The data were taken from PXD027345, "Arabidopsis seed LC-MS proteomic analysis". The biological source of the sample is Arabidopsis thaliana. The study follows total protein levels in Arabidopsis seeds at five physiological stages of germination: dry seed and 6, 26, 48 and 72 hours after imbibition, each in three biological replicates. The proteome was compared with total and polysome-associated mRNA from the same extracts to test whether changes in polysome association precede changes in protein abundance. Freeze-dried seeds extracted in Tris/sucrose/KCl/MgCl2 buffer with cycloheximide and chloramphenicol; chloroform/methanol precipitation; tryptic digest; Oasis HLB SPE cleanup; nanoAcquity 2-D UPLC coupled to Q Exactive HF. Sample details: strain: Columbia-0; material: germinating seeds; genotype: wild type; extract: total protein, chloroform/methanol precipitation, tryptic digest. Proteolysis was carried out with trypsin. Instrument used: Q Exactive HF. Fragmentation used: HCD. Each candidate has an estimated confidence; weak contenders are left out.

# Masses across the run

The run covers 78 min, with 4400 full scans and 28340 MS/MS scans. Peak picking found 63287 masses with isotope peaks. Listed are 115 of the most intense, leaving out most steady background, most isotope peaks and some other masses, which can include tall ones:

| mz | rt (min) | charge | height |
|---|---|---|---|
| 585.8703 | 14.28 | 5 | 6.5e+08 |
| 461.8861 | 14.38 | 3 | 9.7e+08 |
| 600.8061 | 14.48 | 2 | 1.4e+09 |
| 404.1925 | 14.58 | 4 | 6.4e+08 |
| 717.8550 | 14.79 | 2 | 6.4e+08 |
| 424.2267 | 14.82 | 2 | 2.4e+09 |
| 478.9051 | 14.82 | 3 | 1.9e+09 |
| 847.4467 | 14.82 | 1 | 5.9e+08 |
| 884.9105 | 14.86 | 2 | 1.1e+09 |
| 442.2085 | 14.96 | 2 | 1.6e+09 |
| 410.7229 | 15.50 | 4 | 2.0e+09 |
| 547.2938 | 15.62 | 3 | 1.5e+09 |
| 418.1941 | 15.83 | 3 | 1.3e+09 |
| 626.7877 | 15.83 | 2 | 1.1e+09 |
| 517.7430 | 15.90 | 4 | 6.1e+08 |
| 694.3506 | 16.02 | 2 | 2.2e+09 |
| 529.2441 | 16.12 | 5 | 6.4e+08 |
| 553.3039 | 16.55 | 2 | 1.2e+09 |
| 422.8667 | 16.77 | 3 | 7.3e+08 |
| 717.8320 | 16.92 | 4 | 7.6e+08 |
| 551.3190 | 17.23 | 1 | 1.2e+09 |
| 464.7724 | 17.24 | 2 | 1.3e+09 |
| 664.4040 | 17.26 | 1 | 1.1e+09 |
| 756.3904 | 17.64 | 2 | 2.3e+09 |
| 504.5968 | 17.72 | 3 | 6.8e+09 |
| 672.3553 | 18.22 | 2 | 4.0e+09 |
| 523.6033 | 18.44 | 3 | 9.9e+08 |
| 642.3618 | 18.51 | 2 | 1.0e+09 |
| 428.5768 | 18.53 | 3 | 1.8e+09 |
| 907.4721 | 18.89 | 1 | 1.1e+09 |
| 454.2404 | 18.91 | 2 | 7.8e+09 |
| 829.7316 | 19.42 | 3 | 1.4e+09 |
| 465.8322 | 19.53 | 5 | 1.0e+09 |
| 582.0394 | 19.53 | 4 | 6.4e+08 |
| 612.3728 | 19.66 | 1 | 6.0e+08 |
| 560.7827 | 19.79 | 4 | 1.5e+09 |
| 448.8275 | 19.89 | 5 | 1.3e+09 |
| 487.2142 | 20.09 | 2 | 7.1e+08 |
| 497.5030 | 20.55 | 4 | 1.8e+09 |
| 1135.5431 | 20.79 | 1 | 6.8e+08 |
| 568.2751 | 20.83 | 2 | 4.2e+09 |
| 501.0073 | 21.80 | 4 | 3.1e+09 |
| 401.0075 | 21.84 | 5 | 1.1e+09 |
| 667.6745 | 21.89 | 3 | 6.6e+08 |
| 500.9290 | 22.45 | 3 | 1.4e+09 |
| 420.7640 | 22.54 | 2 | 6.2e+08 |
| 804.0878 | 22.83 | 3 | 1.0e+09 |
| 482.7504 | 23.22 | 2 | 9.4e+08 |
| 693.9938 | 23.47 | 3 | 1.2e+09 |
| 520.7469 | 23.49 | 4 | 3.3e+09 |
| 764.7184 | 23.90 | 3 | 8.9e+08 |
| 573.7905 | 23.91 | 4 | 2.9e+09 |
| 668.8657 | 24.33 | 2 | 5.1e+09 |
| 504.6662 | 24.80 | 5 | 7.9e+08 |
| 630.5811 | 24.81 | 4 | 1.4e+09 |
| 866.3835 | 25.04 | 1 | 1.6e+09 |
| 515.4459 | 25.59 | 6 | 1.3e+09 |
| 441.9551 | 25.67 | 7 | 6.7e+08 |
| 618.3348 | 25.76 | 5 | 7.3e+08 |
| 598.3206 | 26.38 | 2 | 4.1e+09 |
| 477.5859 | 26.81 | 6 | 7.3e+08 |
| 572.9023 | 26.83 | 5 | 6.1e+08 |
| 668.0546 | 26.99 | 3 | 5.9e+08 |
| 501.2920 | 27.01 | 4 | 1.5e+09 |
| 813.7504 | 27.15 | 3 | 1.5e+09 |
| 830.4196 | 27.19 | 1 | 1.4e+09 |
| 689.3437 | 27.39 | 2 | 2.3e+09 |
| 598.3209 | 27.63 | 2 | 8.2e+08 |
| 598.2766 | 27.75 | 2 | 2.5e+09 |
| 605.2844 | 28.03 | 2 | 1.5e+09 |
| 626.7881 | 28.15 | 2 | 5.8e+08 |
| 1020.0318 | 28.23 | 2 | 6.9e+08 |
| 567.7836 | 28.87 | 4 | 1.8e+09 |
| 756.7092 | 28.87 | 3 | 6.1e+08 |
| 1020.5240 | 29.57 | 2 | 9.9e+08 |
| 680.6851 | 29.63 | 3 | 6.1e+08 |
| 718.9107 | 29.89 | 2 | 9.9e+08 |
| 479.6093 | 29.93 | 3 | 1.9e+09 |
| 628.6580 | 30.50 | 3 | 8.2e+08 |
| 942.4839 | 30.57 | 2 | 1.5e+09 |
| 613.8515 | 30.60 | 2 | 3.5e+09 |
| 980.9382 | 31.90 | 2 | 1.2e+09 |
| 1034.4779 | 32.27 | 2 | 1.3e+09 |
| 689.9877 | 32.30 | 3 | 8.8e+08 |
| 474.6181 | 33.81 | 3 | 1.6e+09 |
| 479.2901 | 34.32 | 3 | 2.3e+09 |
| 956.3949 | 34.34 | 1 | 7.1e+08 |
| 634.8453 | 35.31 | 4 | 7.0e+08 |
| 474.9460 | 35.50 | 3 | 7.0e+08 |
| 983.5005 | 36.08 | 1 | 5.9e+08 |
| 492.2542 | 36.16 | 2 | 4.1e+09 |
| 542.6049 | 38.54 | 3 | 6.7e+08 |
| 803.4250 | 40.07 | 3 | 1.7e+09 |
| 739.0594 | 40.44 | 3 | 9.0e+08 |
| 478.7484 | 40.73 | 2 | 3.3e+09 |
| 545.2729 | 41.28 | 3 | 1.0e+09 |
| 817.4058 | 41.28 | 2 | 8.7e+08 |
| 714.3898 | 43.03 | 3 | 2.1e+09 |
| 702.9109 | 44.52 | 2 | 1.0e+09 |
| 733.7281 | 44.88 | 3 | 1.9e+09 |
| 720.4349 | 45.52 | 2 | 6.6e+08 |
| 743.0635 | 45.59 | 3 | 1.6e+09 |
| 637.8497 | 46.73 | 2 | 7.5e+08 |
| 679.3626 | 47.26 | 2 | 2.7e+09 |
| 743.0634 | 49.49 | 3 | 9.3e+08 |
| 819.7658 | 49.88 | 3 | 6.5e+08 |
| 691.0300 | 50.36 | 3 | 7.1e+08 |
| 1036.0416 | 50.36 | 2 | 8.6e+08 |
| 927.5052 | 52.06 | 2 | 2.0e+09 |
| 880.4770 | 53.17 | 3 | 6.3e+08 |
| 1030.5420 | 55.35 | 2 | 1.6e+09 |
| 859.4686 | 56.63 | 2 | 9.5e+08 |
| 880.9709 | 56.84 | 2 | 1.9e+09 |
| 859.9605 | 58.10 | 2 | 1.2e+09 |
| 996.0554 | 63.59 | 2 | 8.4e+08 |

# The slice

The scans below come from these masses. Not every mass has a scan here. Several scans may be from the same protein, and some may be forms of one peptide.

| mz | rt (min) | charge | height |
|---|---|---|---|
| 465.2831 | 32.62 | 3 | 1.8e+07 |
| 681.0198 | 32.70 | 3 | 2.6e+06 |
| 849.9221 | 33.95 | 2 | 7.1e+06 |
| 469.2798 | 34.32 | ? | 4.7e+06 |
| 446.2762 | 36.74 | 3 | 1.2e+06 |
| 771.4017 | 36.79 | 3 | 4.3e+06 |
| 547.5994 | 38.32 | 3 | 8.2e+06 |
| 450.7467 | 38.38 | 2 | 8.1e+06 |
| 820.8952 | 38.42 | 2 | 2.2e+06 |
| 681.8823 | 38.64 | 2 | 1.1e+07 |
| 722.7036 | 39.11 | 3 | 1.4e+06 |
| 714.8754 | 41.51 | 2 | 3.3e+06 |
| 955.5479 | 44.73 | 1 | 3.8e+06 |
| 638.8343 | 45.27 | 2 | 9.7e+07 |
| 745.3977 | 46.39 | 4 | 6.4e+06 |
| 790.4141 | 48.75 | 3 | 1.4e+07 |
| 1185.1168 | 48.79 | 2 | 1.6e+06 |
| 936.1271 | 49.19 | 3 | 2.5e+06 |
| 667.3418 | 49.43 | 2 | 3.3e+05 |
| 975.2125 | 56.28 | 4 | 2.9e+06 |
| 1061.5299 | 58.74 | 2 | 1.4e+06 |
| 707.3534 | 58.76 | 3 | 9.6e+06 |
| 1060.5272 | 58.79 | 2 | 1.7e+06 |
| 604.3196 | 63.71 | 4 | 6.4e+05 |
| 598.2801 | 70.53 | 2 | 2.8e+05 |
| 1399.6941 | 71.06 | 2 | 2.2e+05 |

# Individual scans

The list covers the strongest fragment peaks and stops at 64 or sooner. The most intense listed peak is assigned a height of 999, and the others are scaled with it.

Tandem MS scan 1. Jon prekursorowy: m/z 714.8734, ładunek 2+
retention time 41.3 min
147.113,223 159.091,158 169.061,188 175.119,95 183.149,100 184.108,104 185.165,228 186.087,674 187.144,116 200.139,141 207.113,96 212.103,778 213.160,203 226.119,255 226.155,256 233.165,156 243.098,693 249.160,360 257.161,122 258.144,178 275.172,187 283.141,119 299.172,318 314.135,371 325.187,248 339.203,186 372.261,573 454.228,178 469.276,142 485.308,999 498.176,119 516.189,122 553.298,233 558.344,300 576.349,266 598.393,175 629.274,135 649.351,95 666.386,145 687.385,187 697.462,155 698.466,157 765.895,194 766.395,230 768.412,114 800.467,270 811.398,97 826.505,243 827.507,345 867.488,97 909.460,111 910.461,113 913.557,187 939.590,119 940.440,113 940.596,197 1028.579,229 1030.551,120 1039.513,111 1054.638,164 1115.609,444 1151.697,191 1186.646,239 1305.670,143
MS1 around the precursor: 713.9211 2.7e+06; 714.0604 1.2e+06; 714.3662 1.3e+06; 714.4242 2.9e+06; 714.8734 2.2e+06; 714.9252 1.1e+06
Peak identities:
y1 +K: 147.113
y3 +PK: 372.261
y4 +W: 558.344
y5 +E: 687.385
y6 +L: 800.467
y7 +L: 913.557
y8 +D: 1028.579
y9 +S: 1115.609
y10 +A: 1186.646
b2 +[+42.0106]-AE: 243.098
b3 +A: 314.135
b5 +SD: 516.189
b6 +L: 629.274
W immonium: 159.091
Rank 1: [+42.0106]-AEASDLLEWPKK
Certainty: very high, 99%
From: Lactoylglutathione lyase GLX1 (GLX1, O65398)
Probable co-eluting peptide: IYPNIEVIPIQK/2 at m/z 713.92, with y2 275.172, y4 485.308, y5 598.393, y6 697.462, y7 826.505, y8 939.590

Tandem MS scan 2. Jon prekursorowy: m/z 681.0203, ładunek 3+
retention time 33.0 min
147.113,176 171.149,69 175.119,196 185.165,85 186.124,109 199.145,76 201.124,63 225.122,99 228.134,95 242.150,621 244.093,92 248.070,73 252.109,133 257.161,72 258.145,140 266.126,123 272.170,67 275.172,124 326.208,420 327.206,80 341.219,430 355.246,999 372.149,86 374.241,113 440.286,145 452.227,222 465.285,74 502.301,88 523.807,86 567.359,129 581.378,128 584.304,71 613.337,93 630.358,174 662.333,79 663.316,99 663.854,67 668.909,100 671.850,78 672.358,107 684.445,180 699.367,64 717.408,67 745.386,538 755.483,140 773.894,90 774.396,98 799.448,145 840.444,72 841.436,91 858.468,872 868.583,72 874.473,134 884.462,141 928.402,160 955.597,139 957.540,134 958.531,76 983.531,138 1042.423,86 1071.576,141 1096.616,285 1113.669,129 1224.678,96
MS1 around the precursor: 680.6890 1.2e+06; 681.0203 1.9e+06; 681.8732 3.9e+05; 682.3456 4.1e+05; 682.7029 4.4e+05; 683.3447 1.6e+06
Peak identities: none
Rank 1: none found

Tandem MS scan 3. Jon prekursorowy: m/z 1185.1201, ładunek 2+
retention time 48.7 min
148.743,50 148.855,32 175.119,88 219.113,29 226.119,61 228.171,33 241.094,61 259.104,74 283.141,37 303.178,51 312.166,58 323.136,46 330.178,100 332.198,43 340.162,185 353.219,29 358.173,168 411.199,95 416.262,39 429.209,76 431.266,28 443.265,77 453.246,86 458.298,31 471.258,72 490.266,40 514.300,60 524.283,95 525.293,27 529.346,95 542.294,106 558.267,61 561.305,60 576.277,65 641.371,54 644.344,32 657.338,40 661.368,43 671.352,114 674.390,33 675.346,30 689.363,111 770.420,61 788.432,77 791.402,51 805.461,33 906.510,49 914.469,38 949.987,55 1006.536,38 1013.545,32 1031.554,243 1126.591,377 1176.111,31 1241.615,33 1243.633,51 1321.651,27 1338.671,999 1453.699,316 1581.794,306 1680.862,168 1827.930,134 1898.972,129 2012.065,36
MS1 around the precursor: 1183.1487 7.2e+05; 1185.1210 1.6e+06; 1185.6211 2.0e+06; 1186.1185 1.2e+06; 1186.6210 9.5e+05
Peak identities:
y1 +R: 175.119
y2 +Q: 303.178
y3 +I: 416.262
y4 +L: 529.346
y6 +FE: 805.461
y7 +T: 906.510
y9 +GY: 1126.591
y10 +D: 1241.615
y11 +P: 1338.671
y12 +D: 1453.699
y13 +K: 1581.794
y13^2: 791.402
y14 +V: 1680.862
y15 +F: 1827.930
y15^2: 914.469
y16 +A: 1898.972
y16^2: 949.987
y17 +I: 2012.065
y17^2: 1006.536
b4: 259.104
b5 +V: 358.173
b6 +I: 471.258
b7 +A: 542.294
b8 +F: 689.363
b9 +V: 788.432
b11 +KD: 1031.554
b13 +PD: 1243.633
y11-NH3: 1321.651
b4-H2O: 241.094
b5-H2O: 340.162
b6-H2O: 453.246
b7-H2O: 524.283
b8-H2O: 671.352
b9-H2O: 770.420
b11-H2O: 1013.545
a5: 330.178
a6: 443.265
a7: 514.300
a8: 661.368
precursor-H2O^2: 1176.111
int(AF): 219.113
int(VK): 228.171
int(IAF): 332.198
int(VIAF): 431.266
int(FVKD): 490.266
Rank 1: GGGSVIAFVKDPDGYTFELIQR
Certainty: very high, 99%
From: Lactoylglutathione lyase GLX1 (GLX1, O65398)

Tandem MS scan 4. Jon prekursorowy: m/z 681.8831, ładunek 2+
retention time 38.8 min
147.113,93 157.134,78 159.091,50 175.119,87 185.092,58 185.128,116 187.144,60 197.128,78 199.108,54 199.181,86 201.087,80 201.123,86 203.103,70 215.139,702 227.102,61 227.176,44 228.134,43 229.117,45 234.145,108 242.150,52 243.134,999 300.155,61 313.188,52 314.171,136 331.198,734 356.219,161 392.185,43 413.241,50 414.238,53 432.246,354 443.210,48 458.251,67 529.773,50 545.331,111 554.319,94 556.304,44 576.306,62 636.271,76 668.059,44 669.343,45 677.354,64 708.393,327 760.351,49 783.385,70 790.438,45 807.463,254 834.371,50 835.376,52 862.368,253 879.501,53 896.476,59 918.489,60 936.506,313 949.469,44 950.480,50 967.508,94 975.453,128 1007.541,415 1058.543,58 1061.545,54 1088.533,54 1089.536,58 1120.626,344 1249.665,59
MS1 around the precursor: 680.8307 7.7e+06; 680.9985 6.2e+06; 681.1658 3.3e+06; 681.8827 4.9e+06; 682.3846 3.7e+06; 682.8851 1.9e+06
Peak identities:
y1 +K: 147.113
y2 +S: 234.145
y3 +P: 331.198
y4 +T: 432.246
y5 +L: 545.331
y6 +Y: 708.393
y7 +V: 807.463
y8 +E: 936.506
y9 +A: 1007.541
y10 +L: 1120.626
y11 +E: 1249.665
b2 +LE: 243.134
b3 +L: 356.219
b5 +AE: 556.304
y3-H2O: 313.188
y3-NH3: 314.171
y4-H2O: 414.238
y7-NH3: 790.438
y8-H2O: 918.489
a2: 215.139
int(LA-CO): 157.134
int(PS): 185.092
int(LA): 185.128
int(TP): 199.108
int(AE): 201.087
int(EV-CO): 201.123
int(EV): 229.117
int(AEV): 300.155
int(EVY): 392.185
int(LAEV): 413.241
Rank 1: LELAEVYLTPSK
Certainty: very high, 99%
From: Proteasome subunit alpha type-4-A (PAC1, O81148)

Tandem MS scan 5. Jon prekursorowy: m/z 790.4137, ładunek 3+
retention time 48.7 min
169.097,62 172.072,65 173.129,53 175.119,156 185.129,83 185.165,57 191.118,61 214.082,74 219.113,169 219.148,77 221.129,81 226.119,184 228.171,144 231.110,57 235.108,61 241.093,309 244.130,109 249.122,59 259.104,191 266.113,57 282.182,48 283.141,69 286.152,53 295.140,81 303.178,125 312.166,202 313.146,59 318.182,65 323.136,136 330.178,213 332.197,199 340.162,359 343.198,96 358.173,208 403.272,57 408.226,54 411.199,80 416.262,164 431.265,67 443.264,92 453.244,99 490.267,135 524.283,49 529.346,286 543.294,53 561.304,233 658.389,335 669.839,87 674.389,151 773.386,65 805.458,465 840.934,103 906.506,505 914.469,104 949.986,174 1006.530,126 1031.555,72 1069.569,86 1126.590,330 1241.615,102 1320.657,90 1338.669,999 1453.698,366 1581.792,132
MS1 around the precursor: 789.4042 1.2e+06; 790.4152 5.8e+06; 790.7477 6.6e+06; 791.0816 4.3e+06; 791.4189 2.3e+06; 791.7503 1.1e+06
Same neutral mass as scan 3, in a different charge state and at about the same time. Recurring here: scan 3's y9, y10, y11, y12, y13, y15^2, y16^2 and y17^2.
Peak identities:
y1 +R: 175.119
y2 +Q: 303.178
y3 +I: 416.262
y4 +L: 529.346
y5 +E: 658.389
y6 +F: 805.458
y7 +T: 906.506
y8 +Y: 1069.569
y9 +G: 1126.590
y10 +D: 1241.615
y11 +P: 1338.669
y11^2: 669.839
y12 +D: 1453.698
y13 +K: 1581.792
y14^2 +V: 840.934
y15^2 +F: 914.469
y16^2 +A: 949.986
y17^2 +I: 1006.530
b3 +GGG: 172.072
b4 +S: 259.104
b5 +V: 358.173
b11: 1031.555
y2-NH3: 286.152
y11-H2O: 1320.657
b4-H2O: 241.093
b5-H2O: 340.162
b6-H2O: 453.244
b7-H2O: 524.283
a4: 231.110
a5: 330.178
int(IA): 185.129
int(AF-CO): 191.118
int(AF): 219.113
int(TF-CO): 221.129
int(VK): 228.171
int(KD): 244.130
int(TF): 249.122
int(AFV): 318.182
int(IAF): 332.197
int(VKD): 343.198
int(VIAF): 431.265
int(FVKD): 490.267
Rank 1: GGGSVIAFVKDPDGYTFELIQR
Certainty: very high, 99%
From: Lactoylglutathione lyase GLX1 (GLX1, O65398)

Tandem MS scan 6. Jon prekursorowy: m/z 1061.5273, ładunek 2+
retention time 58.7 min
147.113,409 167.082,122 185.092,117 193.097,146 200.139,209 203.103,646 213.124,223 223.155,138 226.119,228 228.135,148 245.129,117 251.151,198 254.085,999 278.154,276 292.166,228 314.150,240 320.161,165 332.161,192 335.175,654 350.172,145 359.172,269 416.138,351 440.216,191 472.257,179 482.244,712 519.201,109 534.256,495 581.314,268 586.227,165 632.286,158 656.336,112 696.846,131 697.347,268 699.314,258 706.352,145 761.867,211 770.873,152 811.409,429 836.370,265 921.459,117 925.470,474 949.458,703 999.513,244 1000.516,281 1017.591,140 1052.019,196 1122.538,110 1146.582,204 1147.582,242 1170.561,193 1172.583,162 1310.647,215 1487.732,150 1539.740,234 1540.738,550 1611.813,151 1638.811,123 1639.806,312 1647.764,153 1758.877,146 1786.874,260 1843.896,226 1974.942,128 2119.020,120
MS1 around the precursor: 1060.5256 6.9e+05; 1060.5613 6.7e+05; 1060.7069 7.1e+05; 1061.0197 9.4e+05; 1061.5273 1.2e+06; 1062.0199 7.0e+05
Peak identities:
y1 +K: 147.113
y2 +M: 278.154
y3 +G: 335.175
y4 +F: 482.244
y5 +V: 581.314
y7 +TE: 811.409
b6: 656.336
b9 +TIE: 999.513
b10 +F: 1146.582
b13 +YTE: 1539.740
b14 +V: 1638.811
b12-H2O^2: 696.846
precursor-NH3^2: 1052.019
b12-H2O^2 13C: 697.347
b9 13C: 1000.516
b10 13C: 1147.582
b13 13C: 1540.738
b14 13C: 1639.806
Rank 1: VGDLDRTIEFYTEVFGMK as its M+2 isotope
Certainty: very high, 99%
From: Lactoylglutathione lyase GLX1 (GLX1, O65398)

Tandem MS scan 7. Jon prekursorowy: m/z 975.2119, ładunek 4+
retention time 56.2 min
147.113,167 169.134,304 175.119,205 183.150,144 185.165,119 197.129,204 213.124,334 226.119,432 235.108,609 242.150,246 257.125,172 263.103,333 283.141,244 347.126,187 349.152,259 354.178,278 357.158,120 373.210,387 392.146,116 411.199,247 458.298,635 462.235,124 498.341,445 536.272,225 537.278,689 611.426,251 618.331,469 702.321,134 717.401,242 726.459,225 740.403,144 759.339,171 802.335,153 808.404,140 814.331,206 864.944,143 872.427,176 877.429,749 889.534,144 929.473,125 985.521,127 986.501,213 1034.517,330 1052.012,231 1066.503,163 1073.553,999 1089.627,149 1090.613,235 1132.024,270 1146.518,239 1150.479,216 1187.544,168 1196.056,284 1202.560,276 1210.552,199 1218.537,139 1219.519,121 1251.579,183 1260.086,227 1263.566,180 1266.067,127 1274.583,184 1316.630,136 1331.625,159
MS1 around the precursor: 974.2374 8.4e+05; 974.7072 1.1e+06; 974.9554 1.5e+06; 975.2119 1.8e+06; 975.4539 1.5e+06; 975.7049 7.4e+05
Peak identities: none
Rank 1: unknown

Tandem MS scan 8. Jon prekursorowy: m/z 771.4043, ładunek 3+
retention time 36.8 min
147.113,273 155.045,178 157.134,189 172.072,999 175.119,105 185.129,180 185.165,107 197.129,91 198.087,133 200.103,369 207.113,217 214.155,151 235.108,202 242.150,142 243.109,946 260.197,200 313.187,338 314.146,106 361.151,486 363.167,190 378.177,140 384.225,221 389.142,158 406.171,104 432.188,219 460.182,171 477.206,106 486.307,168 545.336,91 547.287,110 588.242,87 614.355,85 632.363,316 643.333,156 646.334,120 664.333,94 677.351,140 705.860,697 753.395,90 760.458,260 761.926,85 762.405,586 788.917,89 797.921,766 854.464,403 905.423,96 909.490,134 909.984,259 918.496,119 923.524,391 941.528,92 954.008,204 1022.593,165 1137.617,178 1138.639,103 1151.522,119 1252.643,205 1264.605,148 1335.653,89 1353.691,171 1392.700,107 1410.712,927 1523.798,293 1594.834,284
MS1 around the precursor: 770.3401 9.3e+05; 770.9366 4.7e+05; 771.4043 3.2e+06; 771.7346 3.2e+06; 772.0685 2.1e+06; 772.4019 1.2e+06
Peak identities:
y1 +K: 147.113
y2 +I: 260.197
y6: 632.363
y7 +K: 760.458
y8 +Y: 923.524
y9 +V: 1022.593
y10 +D: 1137.617
y11 +D: 1252.643
y12 +T: 1353.691
y12^2: 677.351
y13 +G: 1410.712
y13^2: 705.860
y14 +I: 1523.798
y14^2: 762.405
y15 +A: 1594.834
y15^2: 797.921
y16^2 +I: 854.464
y17^2 +Q: 918.496
y18^2 +A: 954.008
b2 +GN: 172.072
b3 +A: 243.109
b4 +Y: 406.171
b5 +A: 477.206
y6-H2O: 614.355
y13-H2O: 1392.700
y14-H2O^2: 753.395
y15-H2O^2: 788.917
y17-H2O^2: 909.490
y17-NH3^2: 909.984
b2-NH3: 155.045
b4-NH3: 389.142
b5-NH3: 460.182
b6-NH3: 588.242
a4: 378.177
int(IA-CO): 157.134
int(IA): 185.129
int(AQ): 200.103
int(AY-CO): 207.113
int(QI-CO): 214.155
int(AY): 235.108
int(QI): 242.150
int(AQI): 313.187
int(YAQ): 363.167
int(AQIA): 384.225
Rank 1: GNAYAQIAIGTDDVYKSGEVIK
Certainty: high, 85%
Runners-up: something else - very low, 15%
From: Lactoylglutathione lyase GLX1 (GLX1, O65398)

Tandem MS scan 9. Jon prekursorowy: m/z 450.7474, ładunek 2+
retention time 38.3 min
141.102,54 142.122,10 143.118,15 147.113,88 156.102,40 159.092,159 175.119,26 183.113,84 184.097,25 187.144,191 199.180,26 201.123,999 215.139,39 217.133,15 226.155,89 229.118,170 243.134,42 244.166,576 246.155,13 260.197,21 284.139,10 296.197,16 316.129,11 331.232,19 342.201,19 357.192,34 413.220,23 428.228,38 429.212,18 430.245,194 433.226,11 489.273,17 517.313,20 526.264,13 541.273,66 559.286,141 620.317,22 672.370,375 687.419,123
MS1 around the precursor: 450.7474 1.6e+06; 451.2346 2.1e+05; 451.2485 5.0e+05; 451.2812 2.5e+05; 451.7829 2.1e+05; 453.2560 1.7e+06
Peak identities:
y1 +K: 147.113
y2 +P: 244.166
y3 +W: 430.245
y4 +E: 559.286
y5 +L: 672.370
b2 +DL: 229.118
b3 +L: 342.201
y2-H2O: 226.155
y3-NH3: 413.220
y4-H2O: 541.273
a2: 201.123
int(LE-CO): 215.139
int(LE): 243.134
int(WP): 284.139
int(EW): 316.129
int(LEW): 429.212
int(LEWP): 526.264
W immonium: 159.092
Rank 1: DLLEWPK
Certainty: very high, 99%
From: Lactoylglutathione lyase GLX1 (GLX1, O65398)

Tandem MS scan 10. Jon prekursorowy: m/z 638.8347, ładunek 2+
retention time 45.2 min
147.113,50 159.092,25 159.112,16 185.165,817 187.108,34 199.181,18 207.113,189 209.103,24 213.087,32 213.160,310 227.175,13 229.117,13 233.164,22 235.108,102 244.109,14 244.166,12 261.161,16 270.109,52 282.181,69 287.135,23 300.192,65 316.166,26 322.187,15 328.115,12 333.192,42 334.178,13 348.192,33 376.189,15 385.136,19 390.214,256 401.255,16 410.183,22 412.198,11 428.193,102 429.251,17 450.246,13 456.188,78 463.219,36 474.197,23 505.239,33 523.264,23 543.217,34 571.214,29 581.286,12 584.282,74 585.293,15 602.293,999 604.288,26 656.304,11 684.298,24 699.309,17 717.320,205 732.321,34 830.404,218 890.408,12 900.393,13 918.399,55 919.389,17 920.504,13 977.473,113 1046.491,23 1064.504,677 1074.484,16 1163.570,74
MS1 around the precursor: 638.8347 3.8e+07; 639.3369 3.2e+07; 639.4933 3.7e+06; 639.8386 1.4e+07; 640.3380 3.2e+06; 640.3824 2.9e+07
Peak identities:
y1 +K: 147.113
y2 +W: 333.192
y3 +G: 390.214
y4 +D: 505.239
y5 +P: 602.293
y6 +D: 717.320
y7 +L: 830.404
y8 +F: 977.473
y9 +S: 1064.504
y10 +V: 1163.570
b2 +IV: 213.160
b3 +S: 300.192
y2-NH3: 316.166
y5-H2O: 584.282
y6-H2O: 699.309
y9-H2O: 1046.491
b3-H2O: 282.181
b4-H2O: 429.251
a2: 185.165
int(VS-CO): 159.112
int(VS): 187.108
int(SF-CO): 207.113
int(DP): 213.087
int(LD): 229.117
int(FL-CO): 233.164
int(SF): 235.108
int(GW): 244.109
int(FL): 261.161
int(PDG): 270.109
int(DPD): 328.115
int(VSF): 334.178
int(SFL): 348.192
int(FLD): 376.189
int(DPDG): 385.136
int(PDGW): 456.188
int(SFLD): 463.219
W immonium: 159.092
Rank 1: IVSFLDPDGWK
Certainty: very high, 99%
From: Lactoylglutathione lyase GLX1 (GLX1, O65398)

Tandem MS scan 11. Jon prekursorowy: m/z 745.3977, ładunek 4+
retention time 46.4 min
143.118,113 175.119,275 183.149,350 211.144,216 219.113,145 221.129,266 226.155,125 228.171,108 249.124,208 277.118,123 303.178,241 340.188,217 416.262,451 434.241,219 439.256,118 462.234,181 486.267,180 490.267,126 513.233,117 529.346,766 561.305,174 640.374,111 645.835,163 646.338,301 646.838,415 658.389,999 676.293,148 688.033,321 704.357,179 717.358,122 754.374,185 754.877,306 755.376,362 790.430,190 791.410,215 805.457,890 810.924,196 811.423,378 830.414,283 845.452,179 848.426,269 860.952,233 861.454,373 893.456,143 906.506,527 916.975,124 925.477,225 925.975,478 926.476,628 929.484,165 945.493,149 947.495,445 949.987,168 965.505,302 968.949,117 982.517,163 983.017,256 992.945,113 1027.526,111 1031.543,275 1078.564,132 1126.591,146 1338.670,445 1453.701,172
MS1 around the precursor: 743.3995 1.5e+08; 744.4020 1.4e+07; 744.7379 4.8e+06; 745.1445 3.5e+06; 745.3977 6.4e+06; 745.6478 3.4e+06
Peak identities:
y1 +R: 175.119
y2 +Q: 303.178
y3 +I: 416.262
y4 +L: 529.346
y5 +E: 658.389
y6 +F: 805.457
y7 +T: 906.506
y9 +GY: 1126.591
y11 +PD: 1338.670
y12 +D: 1453.701
y16^2: 949.987
b11: 965.505
y5-H2O: 640.374
b5-H2O: 462.234
b10-H2O: 848.426
b11-H2O: 947.495
b19-H2O^2: 916.975
b20-H2O^2: 945.493
b21-NH3^2: 1027.526
int(AF): 219.113
int(TF-CO): 221.129
int(VK): 228.171
int(TF): 249.124
int(FE): 277.118
int(FVKD): 490.267
Rank 1: EPGPVKGGGSVIAFVKDPDGYTFELIQR as its M+2 isotope
Certainty: high, 90%
From: Lactoylglutathione lyase GLX1 (GLX1, O65398)

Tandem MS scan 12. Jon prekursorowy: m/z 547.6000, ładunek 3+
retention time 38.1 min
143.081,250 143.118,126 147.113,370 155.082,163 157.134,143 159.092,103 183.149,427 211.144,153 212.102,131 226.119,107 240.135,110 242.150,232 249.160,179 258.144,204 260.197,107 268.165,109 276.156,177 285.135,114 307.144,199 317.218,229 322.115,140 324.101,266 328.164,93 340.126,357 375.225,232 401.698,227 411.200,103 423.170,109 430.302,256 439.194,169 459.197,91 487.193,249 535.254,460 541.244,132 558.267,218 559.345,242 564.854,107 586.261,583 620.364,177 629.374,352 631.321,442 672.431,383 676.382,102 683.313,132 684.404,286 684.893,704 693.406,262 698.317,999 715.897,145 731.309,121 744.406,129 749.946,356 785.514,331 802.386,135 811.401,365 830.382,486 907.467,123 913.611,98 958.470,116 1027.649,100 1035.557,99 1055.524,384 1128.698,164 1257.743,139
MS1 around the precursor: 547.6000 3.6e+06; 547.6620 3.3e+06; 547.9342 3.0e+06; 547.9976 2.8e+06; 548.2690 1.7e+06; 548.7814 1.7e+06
Peak identities:
y1 +K: 147.113
y2 +E: 276.156
y3 +V: 375.225
y4 +C[+57.0215]: 535.254
y5 +Y: 698.317
y6 +I: 811.401
y7 +F: 958.470
y8 +P: 1055.524
b4: 439.194
b5 +F: 586.261
b6 +P: 683.313
b7 +F: 830.382
y2-H2O: 258.144
a4: 411.200
a5: 558.267
a7: 802.386
int(SDH-H2O): 322.115
int(SDH): 340.126
int(YC[+57.0215]V): 423.170
int(SDHF): 487.193
Rank 1: VSDHFPFIYC[+57.0215]VEK
Certainty: very high, 99%
From: Thioredoxin superfamily protein (AXX17_At1g06710, A0A178WMD6)

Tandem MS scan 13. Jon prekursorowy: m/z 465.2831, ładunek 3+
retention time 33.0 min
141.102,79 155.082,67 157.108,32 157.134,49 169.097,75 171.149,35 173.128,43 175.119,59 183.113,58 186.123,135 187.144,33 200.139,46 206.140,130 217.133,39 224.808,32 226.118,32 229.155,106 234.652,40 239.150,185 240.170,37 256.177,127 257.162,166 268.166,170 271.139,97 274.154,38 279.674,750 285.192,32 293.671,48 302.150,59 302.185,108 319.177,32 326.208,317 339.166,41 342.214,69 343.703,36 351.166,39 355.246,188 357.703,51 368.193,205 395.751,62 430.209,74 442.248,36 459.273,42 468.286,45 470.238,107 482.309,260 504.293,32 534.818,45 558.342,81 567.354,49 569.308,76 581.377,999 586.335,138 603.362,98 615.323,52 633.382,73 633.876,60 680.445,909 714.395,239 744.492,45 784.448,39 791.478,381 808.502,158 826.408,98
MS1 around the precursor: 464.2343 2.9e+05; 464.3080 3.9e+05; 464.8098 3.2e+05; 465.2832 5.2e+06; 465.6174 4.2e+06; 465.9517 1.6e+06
Peak identities: none
Rank 1: unassigned

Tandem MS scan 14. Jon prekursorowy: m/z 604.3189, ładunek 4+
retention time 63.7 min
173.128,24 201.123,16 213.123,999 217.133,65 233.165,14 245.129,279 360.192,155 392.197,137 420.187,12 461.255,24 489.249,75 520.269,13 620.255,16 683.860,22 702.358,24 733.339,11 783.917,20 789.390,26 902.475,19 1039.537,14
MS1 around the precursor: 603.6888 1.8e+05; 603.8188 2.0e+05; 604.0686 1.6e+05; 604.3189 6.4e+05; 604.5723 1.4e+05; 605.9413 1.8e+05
Peak identities:
y6: 702.358
y7 +S: 789.390
y8 +L: 902.475
y9 +H: 1039.537
y9^2: 520.269
y12^2 +VDL: 683.860
y14^2 +SI: 783.917
b5: 620.255
b6 +L: 733.339
a2: 233.165
Rank 1: LFEDDLISIVDLHLSPWGNTK as its M+2 isotope
Certainty: high, 90%
From: Thioredoxin superfamily protein (AXX17_At1g06710, A0A178WMD6)

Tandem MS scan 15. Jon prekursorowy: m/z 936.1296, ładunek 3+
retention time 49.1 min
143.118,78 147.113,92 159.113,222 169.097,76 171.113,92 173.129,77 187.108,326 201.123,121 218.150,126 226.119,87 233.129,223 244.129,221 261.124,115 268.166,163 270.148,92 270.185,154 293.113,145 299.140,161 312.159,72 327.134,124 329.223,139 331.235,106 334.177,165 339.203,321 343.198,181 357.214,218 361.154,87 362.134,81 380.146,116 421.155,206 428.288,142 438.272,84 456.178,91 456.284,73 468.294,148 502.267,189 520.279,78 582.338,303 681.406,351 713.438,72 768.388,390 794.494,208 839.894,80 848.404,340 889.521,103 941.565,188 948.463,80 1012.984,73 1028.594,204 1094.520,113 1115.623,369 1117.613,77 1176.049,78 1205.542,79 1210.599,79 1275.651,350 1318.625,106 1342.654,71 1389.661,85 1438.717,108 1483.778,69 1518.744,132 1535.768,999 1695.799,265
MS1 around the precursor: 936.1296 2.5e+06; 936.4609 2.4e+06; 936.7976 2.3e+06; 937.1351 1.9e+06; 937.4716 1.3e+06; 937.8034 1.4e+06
Peak identities:
y1 +K: 147.113
y2 +A: 218.150
y3 +L: 331.235
y4 +H: 468.294
y5 +N: 582.338
y6 +V: 681.406
y7 +I: 794.494
y8 +F: 941.565
y9 +S: 1028.594
y10 +S: 1115.623
y11 +C[+57.0215]: 1275.651
y12 +Y: 1438.717
y13 +P: 1535.768
y13^2: 768.388
y14 +C[+57.0215]: 1695.799
y14^2: 848.404
y16^2 +SL: 948.463
y17^2 +E: 1012.984
y18^2 +Y: 1094.520
y19^2 +Y: 1176.049
b2 +VS: 187.108
b4 +VG: 343.198
b5 +L: 456.284
y2-NH3: 201.123
y13-NH3: 1518.744
y14-NH3^2: 839.894
b2-H2O: 169.097
b3-H2O: 268.166
b5-H2O: 438.272
a2: 159.113
a5: 428.288
int(GL-CO): 143.118
int(GL): 171.113
int(SVG-H2O): 226.119
int(PY-CO): 233.129
int(SVG): 244.129
int(PY): 261.124
int(YE): 293.113
int(YY-CO): 299.140
int(YY): 327.134
int(GLY): 334.177
int(SVGL): 357.214
int(SLC[+57.0215]): 361.154
int(YES-H2O): 362.134
int(YES): 380.146
int(C[+57.0215]PY): 421.155
int(YYE): 456.178
Rank 1: VSVGLYYESLC[+57.0215]PYC[+57.0215]SSFIVNHLAK
Certainty: very high, 99%
From: Thioredoxin superfamily protein (AXX17_At1g06710, A0A178WMD6)

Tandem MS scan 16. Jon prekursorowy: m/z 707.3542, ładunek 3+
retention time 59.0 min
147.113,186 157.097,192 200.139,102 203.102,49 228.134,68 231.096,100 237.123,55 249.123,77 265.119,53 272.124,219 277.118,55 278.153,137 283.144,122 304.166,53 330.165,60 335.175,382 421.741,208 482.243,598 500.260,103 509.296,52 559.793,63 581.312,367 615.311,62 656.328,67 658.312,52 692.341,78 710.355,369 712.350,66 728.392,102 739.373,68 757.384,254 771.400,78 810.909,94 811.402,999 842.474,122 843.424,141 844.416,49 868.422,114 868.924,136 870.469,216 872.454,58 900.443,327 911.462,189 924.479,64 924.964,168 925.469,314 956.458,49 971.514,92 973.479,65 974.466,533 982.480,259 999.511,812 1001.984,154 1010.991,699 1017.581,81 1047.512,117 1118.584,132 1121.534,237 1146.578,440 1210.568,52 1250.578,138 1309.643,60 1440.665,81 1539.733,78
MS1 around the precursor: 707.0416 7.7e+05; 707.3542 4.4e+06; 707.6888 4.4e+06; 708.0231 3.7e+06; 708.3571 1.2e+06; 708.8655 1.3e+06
Peak identities:
y1 +K: 147.113
y2 +M: 278.153
y3 +G: 335.175
y4 +F: 482.243
y5 +V: 581.312
y6 +E: 710.355
y7 +T: 811.402
y8 +Y: 974.466
y9 +F: 1121.534
y10 +E: 1250.578
y13^2 +RTI: 810.909
y14^2 +D: 868.422
y15^2 +L: 924.964
y16^2 +D: 982.480
y17^2 +G: 1010.991
b2 +VG: 157.097
b3 +D: 272.124
b7: 757.384
b8 +I: 870.469
b9 +E: 999.511
b9^2: 500.260
b10 +F: 1146.578
b11 +Y: 1309.643
b13 +TE: 1539.733
y6-H2O: 692.341
y8-H2O: 956.458
y16-H2O^2: 973.479
y17-H2O^2: 1001.984
b7-H2O: 739.373
a8: 842.474
a9: 971.514
a10: 1118.584
int(TE-CO): 203.102
int(TE): 231.096
int(YT-CO): 237.123
int(EF-CO): 249.123
int(YT): 265.119
int(EF): 277.118
int(VFG): 304.166
int(TEV): 330.165
y14^2 13C: 868.924
y15^2 13C: 925.469
Rank 1: VGDLDRTIEFYTEVFGMK
Certainty: very high, 99%
From: Lactoylglutathione lyase GLX1 (GLX1, O65398)

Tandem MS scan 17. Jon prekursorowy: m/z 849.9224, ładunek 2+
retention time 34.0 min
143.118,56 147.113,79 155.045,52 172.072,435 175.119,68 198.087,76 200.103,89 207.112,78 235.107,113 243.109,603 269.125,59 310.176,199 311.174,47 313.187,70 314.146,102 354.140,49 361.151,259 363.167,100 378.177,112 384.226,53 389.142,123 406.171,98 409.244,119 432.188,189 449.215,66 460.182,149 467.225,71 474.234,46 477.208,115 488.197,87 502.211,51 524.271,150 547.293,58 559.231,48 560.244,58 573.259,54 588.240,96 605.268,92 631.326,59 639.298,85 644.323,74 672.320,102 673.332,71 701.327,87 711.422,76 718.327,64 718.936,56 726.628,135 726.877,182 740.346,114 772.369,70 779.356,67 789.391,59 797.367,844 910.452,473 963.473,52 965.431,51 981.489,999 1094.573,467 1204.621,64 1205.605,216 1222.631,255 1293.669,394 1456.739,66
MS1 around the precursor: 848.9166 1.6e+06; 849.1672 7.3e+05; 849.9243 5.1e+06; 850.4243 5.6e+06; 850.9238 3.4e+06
Against scan 8, the neutral mass is about 613.36 Da lighter. Recurring here: that scan's b2, b3, b4, b5 and y1. Moved by the same mass: that scan's y11 to 639.298 (y5 here), y12 to 740.346 (y6 here), y13 to 797.367 (y7 here), y14 to 910.452 (y8 here), y15 to 981.489 (y9 here).
Peak identities:
y1 +K: 147.113
y2 +Y: 310.176
y3 +V: 409.244
y4 +D: 524.271
y5 +D: 639.298
y6 +T: 740.346
y7 +G: 797.367
y8 +I: 910.452
y9 +A: 981.489
y10 +I: 1094.573
y11 +Q: 1222.631
y12 +A: 1293.669
y13 +Y: 1456.739
b2 +GN: 172.072
b3 +A: 243.109
b4 +Y: 406.171
b5 +A: 477.208
b6 +Q: 605.268
b8 +IA: 789.391
y7-H2O: 779.356
y9-H2O: 963.473
y11-H2O: 1204.621
y11-NH3: 1205.605
b2-NH3: 155.045
b4-NH3: 389.142
b5-NH3: 460.182
b6-NH3: 588.240
b7-NH3: 701.327
b8-NH3: 772.369
a4: 378.177
a5: 449.215
int(AQ): 200.103
int(AY-CO): 207.112
int(AY): 235.107
int(AQI): 313.187
int(YAQ): 363.167
int(AQIA): 384.226
Rank 1: GNAYAQIAIGTDDVYK
Certainty: very high, 99%
From: Lactoylglutathione lyase GLX1 (GLX1, O65398) (or a close relative)

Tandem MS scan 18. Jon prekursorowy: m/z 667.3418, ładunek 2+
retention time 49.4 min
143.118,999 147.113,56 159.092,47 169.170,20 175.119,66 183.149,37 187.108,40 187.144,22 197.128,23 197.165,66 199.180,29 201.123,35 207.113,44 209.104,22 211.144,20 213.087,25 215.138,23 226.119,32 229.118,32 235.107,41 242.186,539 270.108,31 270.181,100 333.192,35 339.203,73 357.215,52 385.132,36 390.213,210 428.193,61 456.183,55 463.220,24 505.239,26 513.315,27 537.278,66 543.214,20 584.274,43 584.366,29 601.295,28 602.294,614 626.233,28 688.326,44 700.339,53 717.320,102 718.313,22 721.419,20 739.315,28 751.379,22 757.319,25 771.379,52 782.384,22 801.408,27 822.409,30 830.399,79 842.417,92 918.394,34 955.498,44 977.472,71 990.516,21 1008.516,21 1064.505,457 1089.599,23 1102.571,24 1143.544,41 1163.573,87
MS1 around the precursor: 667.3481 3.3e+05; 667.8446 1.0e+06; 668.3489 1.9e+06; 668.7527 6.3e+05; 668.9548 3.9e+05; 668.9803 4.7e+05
Relative to scan 10, this peptide measures about 57.01 Da heavier. The peaks in common include that scan's y3, y4, y5, y6, y7, y8, y9 and y10. Moved by the same mass: scan 10's b2 to 270.181, b3 to 357.215.
Peak identities:
y1 +K: 147.113
y2 +W: 333.192
y3 +G: 390.213
y4 +D: 505.239
y5 +P: 602.294
y6 +D: 717.320
y7 +L: 830.399
y8 +F: 977.472
y9 +S: 1064.505
y10 +V: 1163.573
b2 +[+57.0215]-IV: 270.181
b3 +S: 357.215
b3-H2O: 339.203
a1: 143.118
a2: 242.186
int(VS): 187.108
int(LD-CO): 201.123
int(SF-CO): 207.113
int(DP): 213.087
int(LD): 229.118
int(SF): 235.107
int(PDG): 270.108
int(DPDG): 385.132
int(SFLD): 463.220
W immonium: 159.092
Rank 1: [+57.0215]-IVSFLDPDGWK
Certainty: high, 90%
From: Lactoylglutathione lyase GLX1 (GLX1, O65398)

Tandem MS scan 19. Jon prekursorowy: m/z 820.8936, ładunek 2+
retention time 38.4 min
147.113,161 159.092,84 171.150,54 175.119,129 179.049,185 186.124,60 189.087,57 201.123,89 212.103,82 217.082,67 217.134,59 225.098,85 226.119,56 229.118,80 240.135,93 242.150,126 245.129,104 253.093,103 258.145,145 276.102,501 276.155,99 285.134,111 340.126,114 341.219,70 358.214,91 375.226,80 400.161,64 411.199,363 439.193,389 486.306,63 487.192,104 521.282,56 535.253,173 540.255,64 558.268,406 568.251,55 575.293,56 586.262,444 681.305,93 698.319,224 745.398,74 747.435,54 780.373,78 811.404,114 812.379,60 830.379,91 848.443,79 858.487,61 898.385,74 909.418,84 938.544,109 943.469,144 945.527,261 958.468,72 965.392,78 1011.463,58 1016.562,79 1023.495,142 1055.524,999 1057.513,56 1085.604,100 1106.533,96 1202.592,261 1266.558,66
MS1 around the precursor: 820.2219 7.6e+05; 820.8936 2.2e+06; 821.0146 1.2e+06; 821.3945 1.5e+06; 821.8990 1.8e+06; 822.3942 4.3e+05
Same neutral mass as scan 12, at another charge and at about the same time. The peaks in common include that scan's y1, y2, y3, y4, y5, y6, y7 and y8.
Peak identities:
y1 +K: 147.113
y2 +E: 276.155
y3 +V: 375.226
y4 +C[+57.0215]: 535.253
y5 +Y: 698.319
y6 +I: 811.404
y7 +F: 958.468
y8 +P: 1055.524
y9 +F: 1202.592
b4: 439.193
b5 +F: 586.262
b7 +PF: 830.379
b8 +I: 943.469
b9 +Y: 1106.533
b10 +C[+57.0215]: 1266.558
y2-H2O: 258.145
b5-H2O: 568.251
a4: 411.199
a5: 558.268
precursor-NH3^2: 812.379
int(VE-CO): 201.123
int(FP-CO): 217.134
int(DH-CO): 225.098
int(VE): 229.118
int(FP): 245.129
int(DH): 253.093
int(HF): 285.134
int(SDH): 340.126
int(PFI): 358.214
int(DHF): 400.161
int(SDHF): 487.192
int(PFIYC[+57.0215]): 681.305
int(PFIYC[+57.0215]V): 780.373
Rank 1: VSDHFPFIYC[+57.0215]VEK
Certainty: very high, 99%
From: Thioredoxin superfamily protein (AXX17_At1g06710, A0A178WMD6)

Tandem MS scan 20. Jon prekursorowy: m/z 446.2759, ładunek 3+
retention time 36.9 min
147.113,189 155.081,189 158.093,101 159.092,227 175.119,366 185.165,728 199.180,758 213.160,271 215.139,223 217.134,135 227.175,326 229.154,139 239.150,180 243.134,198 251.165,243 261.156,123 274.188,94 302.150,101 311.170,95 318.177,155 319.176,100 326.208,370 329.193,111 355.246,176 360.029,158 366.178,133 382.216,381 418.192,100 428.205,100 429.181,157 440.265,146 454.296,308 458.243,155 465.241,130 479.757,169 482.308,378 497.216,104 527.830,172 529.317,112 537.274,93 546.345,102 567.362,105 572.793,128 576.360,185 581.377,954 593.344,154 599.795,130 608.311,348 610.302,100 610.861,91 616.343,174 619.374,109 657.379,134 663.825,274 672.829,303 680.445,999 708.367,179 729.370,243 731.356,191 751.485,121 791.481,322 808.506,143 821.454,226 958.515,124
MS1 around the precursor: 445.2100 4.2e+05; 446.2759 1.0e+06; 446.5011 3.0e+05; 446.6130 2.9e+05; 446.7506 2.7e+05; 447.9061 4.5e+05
Peak identities: none
Rank 1: no peptide assigned

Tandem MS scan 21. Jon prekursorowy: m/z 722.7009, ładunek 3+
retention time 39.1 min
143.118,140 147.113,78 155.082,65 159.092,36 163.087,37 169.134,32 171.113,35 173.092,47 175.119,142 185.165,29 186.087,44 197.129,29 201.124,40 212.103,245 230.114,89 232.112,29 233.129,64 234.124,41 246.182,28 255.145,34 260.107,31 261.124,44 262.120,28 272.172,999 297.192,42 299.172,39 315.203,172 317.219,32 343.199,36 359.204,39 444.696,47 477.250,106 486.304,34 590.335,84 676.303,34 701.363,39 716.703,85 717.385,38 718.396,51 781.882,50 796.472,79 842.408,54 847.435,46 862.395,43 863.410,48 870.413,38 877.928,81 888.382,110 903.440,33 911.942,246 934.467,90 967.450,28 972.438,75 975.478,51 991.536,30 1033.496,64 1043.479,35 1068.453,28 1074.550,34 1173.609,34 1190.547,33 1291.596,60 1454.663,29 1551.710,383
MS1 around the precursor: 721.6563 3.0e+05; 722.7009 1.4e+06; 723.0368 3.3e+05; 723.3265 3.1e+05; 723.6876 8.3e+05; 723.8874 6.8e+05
Peak identities:
y1 +R: 175.119
y5: 676.303
y7 +PD: 888.382
y7^2: 444.696
y15^2: 842.408
y16^2 +A: 877.928
y17^2 +L: 934.467
b2 +QG: 186.087
b3 +L: 299.172
precursor-H2O^3: 716.703
W immonium: 159.092
Rank 1: QGLLAGRVPGLSEPDEEGWR
Certainty: high, 90%
Runners-up: ATGIPYTFAPC[+57.0215]IAVC[+57.0215]RDPR as its M+1 isotope - very low, 5%
From: PsbP domain-containing protein 4, chloroplastic (PPD4, O49292)

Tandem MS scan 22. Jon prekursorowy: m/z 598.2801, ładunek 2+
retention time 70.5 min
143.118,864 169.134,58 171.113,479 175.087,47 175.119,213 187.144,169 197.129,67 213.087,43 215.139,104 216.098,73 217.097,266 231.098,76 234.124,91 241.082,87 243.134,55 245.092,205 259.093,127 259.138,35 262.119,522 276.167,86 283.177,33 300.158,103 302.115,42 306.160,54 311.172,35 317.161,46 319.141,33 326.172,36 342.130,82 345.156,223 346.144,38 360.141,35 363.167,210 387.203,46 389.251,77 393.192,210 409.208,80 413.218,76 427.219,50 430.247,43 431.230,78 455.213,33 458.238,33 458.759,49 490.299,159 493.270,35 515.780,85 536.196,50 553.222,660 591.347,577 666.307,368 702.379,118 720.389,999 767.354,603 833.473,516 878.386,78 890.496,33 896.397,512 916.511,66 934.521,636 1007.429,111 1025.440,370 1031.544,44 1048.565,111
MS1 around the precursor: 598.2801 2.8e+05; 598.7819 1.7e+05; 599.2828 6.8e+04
Peak identities:
y1 +R: 175.119
y5: 666.307
y6 +T: 767.354
y7 +E: 896.397
y8 +E: 1025.440
b2 +IG: 171.113
b3 +E: 300.158
y7-H2O: 878.386
y8-H2O: 1007.429
a2: 143.118
int(EET-H2O): 342.130
int(EET): 360.141
Rank 1: IGEETYEQAR
Certainty: high, 90%
From: DRP4D (AXX17_At1g53550, A0A178W9Y2)
Probable co-eluting peptide: FNTLETTLTR/2 at m/z 598.32, with b2 262.119, y2 276.167, b3 363.167, y3 389.251, y4 490.299, y5 591.347, y6 720.389, y7 833.473, y8 934.521, y9 1048.565

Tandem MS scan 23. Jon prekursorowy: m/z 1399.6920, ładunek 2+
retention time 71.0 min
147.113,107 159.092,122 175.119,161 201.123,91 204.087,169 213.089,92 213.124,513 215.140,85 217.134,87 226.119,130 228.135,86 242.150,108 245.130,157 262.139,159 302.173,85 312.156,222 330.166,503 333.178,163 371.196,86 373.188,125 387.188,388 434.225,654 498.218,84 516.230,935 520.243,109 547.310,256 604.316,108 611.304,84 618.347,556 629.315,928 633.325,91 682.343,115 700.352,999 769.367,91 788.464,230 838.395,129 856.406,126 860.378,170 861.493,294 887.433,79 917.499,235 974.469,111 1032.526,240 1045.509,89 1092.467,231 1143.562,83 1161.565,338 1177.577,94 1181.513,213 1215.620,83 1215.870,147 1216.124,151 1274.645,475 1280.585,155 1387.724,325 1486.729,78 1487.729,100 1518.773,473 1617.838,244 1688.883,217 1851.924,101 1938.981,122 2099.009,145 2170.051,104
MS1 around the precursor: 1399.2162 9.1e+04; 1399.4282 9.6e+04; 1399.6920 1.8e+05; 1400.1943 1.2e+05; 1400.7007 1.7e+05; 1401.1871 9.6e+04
Peak identities:
y1 +K: 147.113
y2 +D: 262.139
y3 +A: 333.178
y4 +T: 434.225
y5 +I: 547.310
y6 +A: 618.347
y9 +EGI: 917.499
y10 +D: 1032.526
y11 +E: 1161.565
y12 +L: 1274.645
y13 +I: 1387.724
y14 +M: 1518.773
y15 +V: 1617.838
y16 +A: 1688.883
y18 +SY: 1938.981
y19 +C[+57.0215]: 2099.009
y20 +A: 2170.051
b3 +[+42.0106]-STV: 330.166
b4 +G: 387.188
b5 +E: 516.230
b6 +L: 629.315
b7 +A: 700.352
b8 +C[+57.0215]: 860.378
b11 +SYA: 1181.513
b12 +V: 1280.585
y11-H2O: 1143.562
b2-H2O: 213.089
b3-H2O: 312.156
b5-H2O: 498.218
b6-H2O: 611.304
b7-H2O: 682.343
b10-H2O: 1092.467
a3: 302.173
int(TV): 201.123
int(IT): 215.140
int(GIA): 242.150
int(MI): 245.130
int(GELA): 371.196
Rank 1: [+42.0106]-STVGELAC[+57.0215]SYAVMILEDEGIAITADK
Certainty: high, 90%
From: Large ribosomal subunit protein P1y (RPP1C, Q8LEQ0) (or a close relative)

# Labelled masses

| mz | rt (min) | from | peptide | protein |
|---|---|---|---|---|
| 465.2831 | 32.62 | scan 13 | unlabelled | - |
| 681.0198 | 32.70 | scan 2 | unlabelled | - |
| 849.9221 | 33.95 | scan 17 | GNAYAQIAIGTDDVYK | GLX1 (or a close relative) |
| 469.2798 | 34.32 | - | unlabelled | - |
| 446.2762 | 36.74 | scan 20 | unlabelled | - |
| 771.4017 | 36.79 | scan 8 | GNAYAQIAIGTDDVYKSGEVIK | GLX1 |
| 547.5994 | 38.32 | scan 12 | VSDHFPFIYC[+57.0215]VEK | Thioredoxin superfamily protein (A0A178WMD6) |
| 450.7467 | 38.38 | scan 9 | DLLEWPK | GLX1 |
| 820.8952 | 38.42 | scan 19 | VSDHFPFIYC[+57.0215]VEK | Thioredoxin superfamily protein (A0A178WMD6) |
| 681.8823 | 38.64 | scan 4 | LELAEVYLTPSK | PAC1 |
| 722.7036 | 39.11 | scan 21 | QGLLAGRVPGLSEPDEEGWR | PPD4 |
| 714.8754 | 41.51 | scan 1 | [+42.0106]-AEASDLLEWPKK | GLX1 |
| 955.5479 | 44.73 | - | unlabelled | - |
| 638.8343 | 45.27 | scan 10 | IVSFLDPDGWK | GLX1 |
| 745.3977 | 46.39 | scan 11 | EPGPVKGGGSVIAFVKDPDGYTFELIQR as its M+2 isotope | GLX1 |
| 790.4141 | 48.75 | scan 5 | GGGSVIAFVKDPDGYTFELIQR | GLX1 |
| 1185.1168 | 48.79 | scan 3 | GGGSVIAFVKDPDGYTFELIQR | GLX1 |
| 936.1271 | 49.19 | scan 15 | VSVGLYYESLC[+57.0215]PYC[+57.0215]SSFIVNHLAK | Thioredoxin superfamily protein (A0A178WMD6) |
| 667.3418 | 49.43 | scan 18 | [+57.0215]-IVSFLDPDGWK | GLX1 |
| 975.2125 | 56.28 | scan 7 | unlabelled | - |
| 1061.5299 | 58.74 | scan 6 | VGDLDRTIEFYTEVFGMK as its M+2 isotope | GLX1 |
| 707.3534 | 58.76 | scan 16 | VGDLDRTIEFYTEVFGMK | GLX1 |
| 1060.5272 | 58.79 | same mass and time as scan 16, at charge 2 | VGDLDRTIEFYTEVFGMK | GLX1 |
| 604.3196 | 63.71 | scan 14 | LFEDDLISIVDLHLSPWGNTK as its M+2 isotope | Thioredoxin superfamily protein (A0A178WMD6) |
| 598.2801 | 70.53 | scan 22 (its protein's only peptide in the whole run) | IGEETYEQAR | DRP4D (A0A178W9Y2) (rests on one peptide) |
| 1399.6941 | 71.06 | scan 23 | [+42.0106]-STVGELAC[+57.0215]SYAVMILEDEGIAITADK | RPP1C (or a close relative) |

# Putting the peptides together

- Scans 1, 3, 5, 6, 8, 9, 10, 11, 16, 17 and 18: 8 peptides of Lactoylglutathione lyase GLX1 (GLX1, O65398). These scans cover residues 2-13, 25-42, 114-141, 214-235 and 259-269 of its 283 residues. 1 of the peptides could also come from a close relative.
- Scans 12, 14, 15 and 19: 3 peptides of Thioredoxin superfamily protein (AXX17_At1g06710, A0A178WMD6). These scans cover residues 50-94 and 127-139 of its 276 residues.